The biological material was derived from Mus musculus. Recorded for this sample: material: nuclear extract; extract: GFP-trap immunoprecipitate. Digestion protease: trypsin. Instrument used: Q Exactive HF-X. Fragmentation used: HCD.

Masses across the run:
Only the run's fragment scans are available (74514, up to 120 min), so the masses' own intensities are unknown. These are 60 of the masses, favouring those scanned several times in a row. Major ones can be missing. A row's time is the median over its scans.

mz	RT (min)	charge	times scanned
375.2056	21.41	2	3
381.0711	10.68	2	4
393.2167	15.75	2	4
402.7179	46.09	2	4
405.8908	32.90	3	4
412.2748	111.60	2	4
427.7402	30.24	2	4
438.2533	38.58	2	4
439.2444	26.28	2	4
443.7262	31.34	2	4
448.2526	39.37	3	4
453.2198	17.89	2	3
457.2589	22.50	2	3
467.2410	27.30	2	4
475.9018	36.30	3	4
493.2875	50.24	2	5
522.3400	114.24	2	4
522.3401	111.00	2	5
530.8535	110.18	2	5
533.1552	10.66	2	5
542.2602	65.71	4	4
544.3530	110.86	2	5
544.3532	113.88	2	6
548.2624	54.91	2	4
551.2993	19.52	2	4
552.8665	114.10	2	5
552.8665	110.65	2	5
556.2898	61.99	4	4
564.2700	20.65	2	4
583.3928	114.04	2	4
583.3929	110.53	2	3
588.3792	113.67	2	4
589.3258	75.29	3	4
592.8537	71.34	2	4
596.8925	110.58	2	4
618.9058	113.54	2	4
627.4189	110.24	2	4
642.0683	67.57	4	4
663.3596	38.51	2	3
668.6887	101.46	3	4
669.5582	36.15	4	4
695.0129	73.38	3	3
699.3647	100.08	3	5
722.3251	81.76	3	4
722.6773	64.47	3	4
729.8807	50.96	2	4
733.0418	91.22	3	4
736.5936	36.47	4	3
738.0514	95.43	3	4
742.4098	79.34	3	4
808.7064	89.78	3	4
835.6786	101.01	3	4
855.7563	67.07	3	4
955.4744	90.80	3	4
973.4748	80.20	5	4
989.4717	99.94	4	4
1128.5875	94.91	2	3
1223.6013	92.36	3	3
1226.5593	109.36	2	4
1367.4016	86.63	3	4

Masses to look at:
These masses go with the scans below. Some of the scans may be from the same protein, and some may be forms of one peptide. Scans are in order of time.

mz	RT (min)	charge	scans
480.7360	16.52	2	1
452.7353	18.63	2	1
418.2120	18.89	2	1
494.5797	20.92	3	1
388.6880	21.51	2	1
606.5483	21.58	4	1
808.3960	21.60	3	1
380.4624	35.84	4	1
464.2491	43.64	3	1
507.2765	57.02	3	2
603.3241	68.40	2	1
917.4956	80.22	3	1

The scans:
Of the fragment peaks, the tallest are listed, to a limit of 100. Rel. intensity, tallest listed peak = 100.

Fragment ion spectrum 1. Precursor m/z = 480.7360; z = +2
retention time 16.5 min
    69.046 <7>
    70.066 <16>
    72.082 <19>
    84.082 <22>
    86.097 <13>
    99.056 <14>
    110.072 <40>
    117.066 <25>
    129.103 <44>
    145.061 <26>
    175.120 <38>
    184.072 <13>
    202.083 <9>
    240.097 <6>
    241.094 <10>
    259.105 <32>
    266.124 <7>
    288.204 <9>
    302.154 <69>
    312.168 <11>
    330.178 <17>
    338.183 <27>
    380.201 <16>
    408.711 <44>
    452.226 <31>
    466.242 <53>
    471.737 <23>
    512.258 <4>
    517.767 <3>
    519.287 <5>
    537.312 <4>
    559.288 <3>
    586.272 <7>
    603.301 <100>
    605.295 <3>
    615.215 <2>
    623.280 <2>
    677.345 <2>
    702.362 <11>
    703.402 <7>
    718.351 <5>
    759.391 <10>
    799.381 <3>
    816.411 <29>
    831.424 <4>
Ions assigned: 175.120 = y1 +R | 338.183 = y2 +Y | 466.242 = y3 +Q | 603.301 = y4 +H | 302.154 = y4++ | 759.391 = y6 +GV | 380.201 = y6++ | 816.411 = y7 +G | 408.711 = y7++ | 452.226 = y8++ +S | 145.061 = b2 +GS | 202.083 = b3 +G | 259.105 = b4 +G | 586.272 = y4-NH3 | 799.381 = y7-NH3 | 184.072 = b3-H2O | 241.094 = b4-H2O | 117.066 = a2 | 471.737 = prec-H2O++ | 266.124 = internal HQ | 72.082 = immonium V | 110.072 = immonium H
Match: GSGGVHQYR (confidence 99%)
From: Histone-lysine N-methyltransferase SETD5 (Setd5, Q5XJV7)

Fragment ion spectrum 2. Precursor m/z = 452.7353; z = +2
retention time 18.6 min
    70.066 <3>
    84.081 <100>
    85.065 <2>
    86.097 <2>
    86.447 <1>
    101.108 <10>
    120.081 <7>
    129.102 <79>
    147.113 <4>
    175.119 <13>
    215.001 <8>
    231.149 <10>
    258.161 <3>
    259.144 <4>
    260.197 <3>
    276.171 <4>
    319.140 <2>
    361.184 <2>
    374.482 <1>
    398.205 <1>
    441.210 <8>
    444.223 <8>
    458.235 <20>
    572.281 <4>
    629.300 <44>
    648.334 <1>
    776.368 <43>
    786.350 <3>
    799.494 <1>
Ions assigned: 175.119 = y1 +R | 361.184 = y3 +GE | 458.235 = y4 +P | 572.281 = y5 +N | 629.300 = y6 +G | 776.368 = y7 +F | 276.171 = b2 +KF | 441.210 = y4-NH3 | 258.161 = b2-H2O | 259.144 = b2-NH3 | 101.108 = a1 | 444.223 = prec-NH3++ | 319.140 = internal FGN | 70.066 = immonium P | 84.081 = immonium K-NH3 | 120.081 = immonium F
Match: KFGNPGER (confidence 99%)
From: Probable ATP-dependent RNA helicase DDX17 (Ddx17, Q501J6)

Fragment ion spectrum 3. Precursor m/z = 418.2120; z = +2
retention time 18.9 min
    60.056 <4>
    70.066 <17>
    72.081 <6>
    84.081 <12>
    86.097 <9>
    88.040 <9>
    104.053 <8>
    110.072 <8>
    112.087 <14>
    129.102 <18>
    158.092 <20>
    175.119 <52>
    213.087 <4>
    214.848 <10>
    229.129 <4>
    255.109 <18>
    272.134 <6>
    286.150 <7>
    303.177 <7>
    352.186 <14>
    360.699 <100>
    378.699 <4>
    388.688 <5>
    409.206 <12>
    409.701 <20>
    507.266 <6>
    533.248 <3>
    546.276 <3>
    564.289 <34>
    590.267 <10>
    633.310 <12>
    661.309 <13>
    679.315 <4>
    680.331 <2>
Ions assigned: 175.119 = y1 +R | 303.177 = y3 +GA | 507.266 = y5 +GF | 564.289 = y6 +G | 360.699 = y7++ +R | 272.134 = b2 +DR | 533.248 = b5 +GGF | 590.267 = b6 +G | 661.309 = b7 +A | 158.092 = y1-NH3 | 229.129 = y2-NH3 | 286.150 = y3-NH3 | 352.186 = y7-NH3++ | 255.109 = b2-NH3 | 88.040 = a1 | 633.310 = a7 | 409.206 = prec-H2O++ | 409.701 = prec-NH3++ | 112.087 = immonium R-NH3
Match: DRGGFGAR (confidence 99%)
From: Probable ATP-dependent RNA helicase DDX17 (Ddx17, Q501J6)

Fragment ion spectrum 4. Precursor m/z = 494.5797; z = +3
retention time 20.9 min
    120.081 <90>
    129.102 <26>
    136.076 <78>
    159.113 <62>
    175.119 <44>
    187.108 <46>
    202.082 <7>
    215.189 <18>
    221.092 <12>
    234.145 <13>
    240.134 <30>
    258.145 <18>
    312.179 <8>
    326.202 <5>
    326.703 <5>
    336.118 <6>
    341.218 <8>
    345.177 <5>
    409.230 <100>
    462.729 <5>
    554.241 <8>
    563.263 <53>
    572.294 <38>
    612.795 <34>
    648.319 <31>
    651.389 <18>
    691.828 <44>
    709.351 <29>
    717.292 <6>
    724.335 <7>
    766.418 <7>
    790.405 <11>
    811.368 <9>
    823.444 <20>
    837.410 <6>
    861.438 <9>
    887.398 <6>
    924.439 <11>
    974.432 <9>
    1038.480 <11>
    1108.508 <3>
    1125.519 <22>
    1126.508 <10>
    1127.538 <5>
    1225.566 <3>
Ions assigned: 175.119 = y1 +R | 312.179 = y2 +H | 409.230 = y3 +P | 572.294 = y4 +Y | 709.351 = y5 +H | 837.410 = y6 +Q | 924.439 = y7 +S | 462.729 = y7++ | 1038.480 = y8 +N | 1125.519 = y9 +S | 563.263 = y9++ | 612.795 = y10++ +V | 648.319 = y11++ +A | 691.828 = y12++ +S | 187.108 = b2 +VS | 258.145 = b3 +A | 240.134 = b3-H2O | 159.113 = a2 | 202.082 = internal SN | 345.177 = internal SAVS | 136.076 = immonium Y
Match: VSAVSNSQHYPHR (confidence 99%)
From: Histone-lysine N-methyltransferase SETD5 (Setd5, Q5XJV7)
Likely interfering peptide: YGDGPRPPK (2+, m/z 493.76): 221.092 = b2 | 336.118 = b3 | 341.218 = y3 | 651.389 = y6 | 766.418 = y7 | 823.444 = y8

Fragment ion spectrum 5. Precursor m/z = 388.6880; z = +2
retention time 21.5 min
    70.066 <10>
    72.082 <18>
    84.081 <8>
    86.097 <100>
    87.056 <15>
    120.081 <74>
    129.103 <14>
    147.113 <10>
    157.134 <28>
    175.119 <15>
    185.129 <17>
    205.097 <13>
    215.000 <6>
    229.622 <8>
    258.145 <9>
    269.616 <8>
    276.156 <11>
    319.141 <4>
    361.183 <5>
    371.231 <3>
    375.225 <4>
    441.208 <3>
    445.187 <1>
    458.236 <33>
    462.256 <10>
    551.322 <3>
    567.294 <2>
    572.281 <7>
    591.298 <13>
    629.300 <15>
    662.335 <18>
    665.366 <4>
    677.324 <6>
Compared with scan 2, the neutral mass is about 128.09 Da lighter. The peaks in common include scan 2's y1, y3, y4, y5 and y6.
Ions assigned: 175.119 = y1 +R | 361.183 = y3 +GE | 458.236 = y4 +P | 229.622 = y4++ | 572.281 = y5 +N | 629.300 = y6 +G | 205.097 = b2 +FG | 319.141 = b3 +N | 441.208 = y4-NH3 | 70.066 = immonium P | 87.056 = immonium N | 120.081 = immonium F
Match: FGNPGER (confidence 99%)
From: Probable ATP-dependent RNA helicase DDX17 (Ddx17, Q501J6)

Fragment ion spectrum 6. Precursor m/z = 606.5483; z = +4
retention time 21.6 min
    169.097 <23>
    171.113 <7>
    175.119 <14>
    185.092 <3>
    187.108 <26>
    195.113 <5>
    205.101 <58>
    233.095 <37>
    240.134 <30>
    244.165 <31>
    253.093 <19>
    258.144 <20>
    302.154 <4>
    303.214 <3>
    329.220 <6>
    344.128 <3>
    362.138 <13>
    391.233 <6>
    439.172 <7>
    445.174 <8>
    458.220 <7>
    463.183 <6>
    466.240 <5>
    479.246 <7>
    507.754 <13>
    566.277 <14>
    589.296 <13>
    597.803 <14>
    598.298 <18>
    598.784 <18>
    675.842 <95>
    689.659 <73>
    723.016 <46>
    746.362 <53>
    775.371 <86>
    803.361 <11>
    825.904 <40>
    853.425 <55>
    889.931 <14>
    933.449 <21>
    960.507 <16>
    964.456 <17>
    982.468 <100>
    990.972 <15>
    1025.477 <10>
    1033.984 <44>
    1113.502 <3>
Against scan 4, the neutral mass is about 941.45 Da heavier. Shared peaks include scan 4's b2, b3 and y1. Shifted by that mass, divided by the ion's charge: scan 4's y7++ to 933.449 (y16++ here), y9++ to 1033.984 (y18++ here).
Ions assigned: 175.119 = y1 +R | 466.240 = y3 +QY | 302.154 = y4++ +H | 675.842 = y12++ | 825.904 = y14++ +HY | 889.931 = y15++ +Q | 933.449 = y16++ +S | 1033.984 = y18++ +SN | 689.659 = y18+++ | 746.362 = y20+++ +AV | 775.371 = y21+++ +S | 187.108 = b2 +VS | 258.144 = b3 +A | 1025.477 = y18-NH3++ | 169.097 = b2-H2O | 240.134 = b3-H2O | 171.113 = internal AV
Match: VSAVSNSQHYPHRGSGGVHQYR (confidence 99%)
From: Histone-lysine N-methyltransferase SETD5 (Setd5, Q5XJV7)

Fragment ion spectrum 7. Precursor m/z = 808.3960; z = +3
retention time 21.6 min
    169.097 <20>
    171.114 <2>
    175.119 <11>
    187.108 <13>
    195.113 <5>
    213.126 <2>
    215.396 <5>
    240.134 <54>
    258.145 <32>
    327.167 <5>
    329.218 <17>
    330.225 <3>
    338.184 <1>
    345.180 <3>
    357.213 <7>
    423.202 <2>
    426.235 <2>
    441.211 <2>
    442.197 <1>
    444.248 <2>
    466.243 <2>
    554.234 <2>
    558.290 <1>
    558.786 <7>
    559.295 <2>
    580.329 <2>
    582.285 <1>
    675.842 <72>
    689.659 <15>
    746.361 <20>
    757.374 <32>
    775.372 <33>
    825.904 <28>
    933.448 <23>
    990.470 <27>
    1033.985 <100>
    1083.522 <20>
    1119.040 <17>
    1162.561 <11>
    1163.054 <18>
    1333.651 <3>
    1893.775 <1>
The same neutral mass as scan 6, at another charge and at about the same time. Shared peaks include that scan's y1, y3, y12++, y14++, y16++, y18++, y20+++ and y21+++.
Ions assigned: 175.119 = y1 +R | 338.184 = y2 +Y | 466.243 = y3 +Q | 558.786 = y10++ | 675.842 = y12++ +PH | 757.374 = y13++ +Y | 825.904 = y14++ +H | 933.448 = y16++ +SQ | 990.470 = y17++ +N | 1033.985 = y18++ +S | 1083.522 = y19++ +V | 1119.040 = y20++ +A | 746.361 = y20+++ | 1162.561 = y21++ +S | 775.372 = y21+++ | 187.108 = b2 +VS | 258.145 = b3 +A | 357.213 = b4 +V | 444.248 = b5 +S | 558.290 = b6 +N | 1333.651 = y12-NH3 | 169.097 = b2-H2O | 240.134 = b3-H2O | 426.235 = b5-H2O | 329.218 = a4 | 171.114 = internal AV | 345.180 = internal SAVS | 1163.054 = y21++ 13C
Match: VSAVSNSQHYPHRGSGGVHQYR (confidence 99%)
From: Histone-lysine N-methyltransferase SETD5 (Setd5, Q5XJV7)

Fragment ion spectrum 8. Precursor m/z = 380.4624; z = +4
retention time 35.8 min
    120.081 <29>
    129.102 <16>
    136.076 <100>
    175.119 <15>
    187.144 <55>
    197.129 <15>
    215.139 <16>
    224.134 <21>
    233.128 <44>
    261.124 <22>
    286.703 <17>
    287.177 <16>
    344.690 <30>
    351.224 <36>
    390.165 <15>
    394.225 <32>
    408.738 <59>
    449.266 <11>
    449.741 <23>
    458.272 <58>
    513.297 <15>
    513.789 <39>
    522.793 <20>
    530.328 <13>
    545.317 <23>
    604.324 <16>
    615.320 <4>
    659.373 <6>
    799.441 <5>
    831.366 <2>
Ions assigned: 286.703 = y4++ | 351.224 = y5++ +E | 408.738 = y6++ +D | 458.272 = y7++ +V | 522.793 = y8++ +E | 604.324 = y9++ +Y | 215.139 = b2 +LT | 129.102 = y1-H2O | 799.441 = y6-NH3 | 449.266 = y7-H2O++ | 513.789 = y8-H2O++ | 197.129 = b2-H2O | 187.144 = a2 | 233.128 = internal PY-CO | 261.124 = internal PY | 390.165 = internal PYE | 136.076 = immonium Y
Match: LTPYEVDELRRK (confidence 99%)
From: Probable ATP-dependent RNA helicase DDX17 (Ddx17, Q501J6)

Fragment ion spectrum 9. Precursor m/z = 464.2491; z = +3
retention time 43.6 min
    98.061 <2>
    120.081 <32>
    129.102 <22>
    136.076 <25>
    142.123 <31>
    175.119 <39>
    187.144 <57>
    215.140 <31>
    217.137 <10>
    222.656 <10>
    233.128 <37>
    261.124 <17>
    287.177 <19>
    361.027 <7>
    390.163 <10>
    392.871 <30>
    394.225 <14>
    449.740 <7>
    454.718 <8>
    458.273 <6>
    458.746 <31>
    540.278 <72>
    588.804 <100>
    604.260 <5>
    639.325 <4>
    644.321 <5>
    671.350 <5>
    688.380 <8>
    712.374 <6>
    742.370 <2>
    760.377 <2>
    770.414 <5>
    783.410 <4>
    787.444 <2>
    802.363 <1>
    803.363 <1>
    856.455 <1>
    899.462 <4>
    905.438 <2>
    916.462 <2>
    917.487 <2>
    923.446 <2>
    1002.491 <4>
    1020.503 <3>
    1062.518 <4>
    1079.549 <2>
Relative to scan 8, the neutral mass is about 128.10 Da lighter. The peaks in common include that scan's b2. Shifted by that mass, divided by the ion's charge: scan 8's y4++ to 222.656 (y3++ here), y5++ to 287.177 (y4++ here), y7++ to 394.225 (y6++ here), y8++ to 458.746 (y7++ here), y9++ to 540.278 (y8++ here).
Ions assigned: 175.119 = y1 +R | 222.656 = y3++ +LR | 287.177 = y4++ +E | 688.380 = y5 +D | 787.444 = y6 +V | 394.225 = y6++ | 458.746 = y7++ +E | 1079.549 = y8 +Y | 540.278 = y8++ | 588.804 = y9++ +P | 392.871 = y9+++ | 639.325 = y10++ +T | 215.140 = b2 +LT | 671.350 = y5-NH3 | 770.414 = y6-NH3 | 899.462 = y7-NH3 | 449.740 = y7-H2O++ | 1062.518 = y8-NH3 | 187.144 = a2 | 233.128 = internal PY-CO | 261.124 = internal PY | 390.163 = internal PYE | 604.260 = internal PYEVD | 136.076 = immonium Y
Match: LTPYEVDELRR (confidence 99%)
From: Probable ATP-dependent RNA helicase DDX17 (Ddx17, Q501J6)

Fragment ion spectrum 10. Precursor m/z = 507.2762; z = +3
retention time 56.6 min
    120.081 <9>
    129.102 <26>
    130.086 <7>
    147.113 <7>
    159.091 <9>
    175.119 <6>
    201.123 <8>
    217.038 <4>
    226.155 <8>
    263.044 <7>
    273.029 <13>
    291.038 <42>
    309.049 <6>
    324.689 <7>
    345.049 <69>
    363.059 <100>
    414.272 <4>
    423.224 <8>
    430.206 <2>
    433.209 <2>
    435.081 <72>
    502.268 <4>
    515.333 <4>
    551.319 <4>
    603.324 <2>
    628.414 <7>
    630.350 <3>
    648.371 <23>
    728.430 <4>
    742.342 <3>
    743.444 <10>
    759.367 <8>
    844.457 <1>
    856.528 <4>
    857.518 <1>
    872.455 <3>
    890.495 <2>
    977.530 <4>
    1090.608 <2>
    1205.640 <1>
Ions assigned: 147.113 = y1 +K | 423.224 = y3 +FE | 551.319 = y4 +K | 648.371 = y5 +P | 324.689 = y5++ | 890.495 = y7 +EL | 977.530 = y8 +S | 1090.608 = y9 +L | 1205.640 = y10 +D | 603.324 = y10++ | 430.206 = b3 +KWD | 759.367 = b6 +LSE | 872.455 = b7 +L | 129.102 = y1-H2O | 130.086 = y1-NH3 | 743.444 = y6-H2O | 742.342 = b6-NH3 | 844.457 = a7 | 502.268 = internal PKFE | 120.081 = immonium F | 159.091 = immonium W
Match: KWDLSELPKFEK (confidence 99%)
From: Probable ATP-dependent RNA helicase DDX17 (Ddx17, Q501J6)

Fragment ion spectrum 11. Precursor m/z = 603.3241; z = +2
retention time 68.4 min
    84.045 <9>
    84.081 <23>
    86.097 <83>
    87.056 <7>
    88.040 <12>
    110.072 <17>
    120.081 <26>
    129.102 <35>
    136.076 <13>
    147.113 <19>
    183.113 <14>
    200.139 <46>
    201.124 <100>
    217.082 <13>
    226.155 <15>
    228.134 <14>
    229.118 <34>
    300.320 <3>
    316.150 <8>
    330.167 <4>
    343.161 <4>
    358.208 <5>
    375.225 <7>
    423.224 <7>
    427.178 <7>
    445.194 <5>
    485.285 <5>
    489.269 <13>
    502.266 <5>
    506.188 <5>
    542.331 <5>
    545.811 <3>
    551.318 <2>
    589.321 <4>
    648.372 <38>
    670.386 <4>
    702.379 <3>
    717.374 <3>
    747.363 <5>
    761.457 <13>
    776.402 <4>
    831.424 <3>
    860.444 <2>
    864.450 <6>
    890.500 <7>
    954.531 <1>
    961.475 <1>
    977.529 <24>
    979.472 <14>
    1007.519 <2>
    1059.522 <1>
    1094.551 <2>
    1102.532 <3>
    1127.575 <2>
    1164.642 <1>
Relative to scan 10, this peptide measures about 314.17 Da lighter. The peaks in common include that scan's y1, y3, y4, y5, y7 and y8. Moved by the same mass: that scan's b6 to 445.194 (b4 here).
Ions assigned: 147.113 = y1 +K | 423.224 = y3 +FE | 551.318 = y4 +K | 648.372 = y5 +P | 761.457 = y6 +L | 890.500 = y7 +E | 977.529 = y8 +S | 489.269 = y8++ | 545.811 = y9++ +L | 229.118 = b2 +DL | 316.150 = b3 +S | 445.194 = b4 +E | 129.102 = y1-H2O | 427.178 = b4-H2O | 88.040 = a1 | 201.124 = a2 | 217.082 = internal SE | 226.155 = internal PK | 330.167 = internal LSE | 502.266 = internal PKFE | 84.045 = immonium E-H2O | 84.081 = immonium K-NH3 | 86.097 = immonium L/I | 120.081 = immonium F
Match: DLSELPKFEK (confidence 99%)
From: Probable ATP-dependent RNA helicase DDX17 (Ddx17, Q501J6)

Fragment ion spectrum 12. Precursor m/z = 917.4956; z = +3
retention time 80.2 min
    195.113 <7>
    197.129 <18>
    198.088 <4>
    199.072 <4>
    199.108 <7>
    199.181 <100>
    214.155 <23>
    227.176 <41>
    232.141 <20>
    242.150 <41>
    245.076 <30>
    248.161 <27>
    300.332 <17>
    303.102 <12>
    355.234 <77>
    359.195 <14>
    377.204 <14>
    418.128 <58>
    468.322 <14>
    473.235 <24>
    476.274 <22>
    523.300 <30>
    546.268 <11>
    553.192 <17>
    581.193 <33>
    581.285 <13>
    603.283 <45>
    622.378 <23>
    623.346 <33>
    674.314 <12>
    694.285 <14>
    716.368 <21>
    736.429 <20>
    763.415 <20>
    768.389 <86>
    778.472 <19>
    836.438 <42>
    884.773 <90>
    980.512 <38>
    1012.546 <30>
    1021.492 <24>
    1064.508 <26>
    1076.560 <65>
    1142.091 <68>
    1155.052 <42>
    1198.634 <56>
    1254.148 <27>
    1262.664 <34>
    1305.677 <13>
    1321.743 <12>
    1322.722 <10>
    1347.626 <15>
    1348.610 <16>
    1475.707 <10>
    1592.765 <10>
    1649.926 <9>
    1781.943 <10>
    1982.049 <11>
Ions assigned: 248.161 = y2 +TK | 377.204 = y3 +E | 476.274 = y4 +V | 623.346 = y5 +F | 736.429 = y6 +I | 1321.743 = y11 | 1649.926 = y14 +AEK | 1076.560 = y18++ | 1142.091 = y19++ +M | 1198.634 = y20++ +L | 1262.664 = y21++ +Q | 227.176 = b2 +LI | 355.234 = b3 +Q | 468.322 = b4 +L | 359.195 = y3-H2O | 1254.148 = y21-NH3++ | 199.181 = a2 | 473.235 = internal ENKT
Match: LIQLMEEIMAEKENKTIIFVETK (confidence 99%)
From: Probable ATP-dependent RNA helicase DDX17 (Ddx17, Q501J6)

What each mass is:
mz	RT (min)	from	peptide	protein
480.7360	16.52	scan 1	GSGGVHQYR	Setd5
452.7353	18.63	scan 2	KFGNPGER	Ddx17
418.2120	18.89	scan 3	DRGGFGAR	Ddx17
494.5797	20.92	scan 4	VSAVSNSQHYPHR	Setd5
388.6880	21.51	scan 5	FGNPGER	Ddx17
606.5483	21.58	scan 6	VSAVSNSQHYPHRGSGGVHQYR	Setd5
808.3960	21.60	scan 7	VSAVSNSQHYPHRGSGGVHQYR	Setd5
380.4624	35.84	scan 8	LTPYEVDELRRK	Ddx17
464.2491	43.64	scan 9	LTPYEVDELRR	Ddx17
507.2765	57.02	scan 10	KWDLSELPKFEK	Ddx17
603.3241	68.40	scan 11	DLSELPKFEK	Ddx17
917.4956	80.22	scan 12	LIQLMEEIMAEKENKTIIFVETK	Ddx17

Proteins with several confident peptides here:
- Scans 1, 4, 6 and 7: 3 peptides of Histone-lysine N-methyltransferase SETD5 (Setd5, Q5XJV7). These scans cover residues 1404-1425 of its 1441 residues.
- Scans 2, 3, 5, 8, 9, 10, 11 and 12: 8 peptides of Probable ATP-dependent RNA helicase DDX17 (Ddx17, Q501J6). These scans cover residues 14-21, 30-37, 42-53, 65-76 and 327-349 of its 650 residues.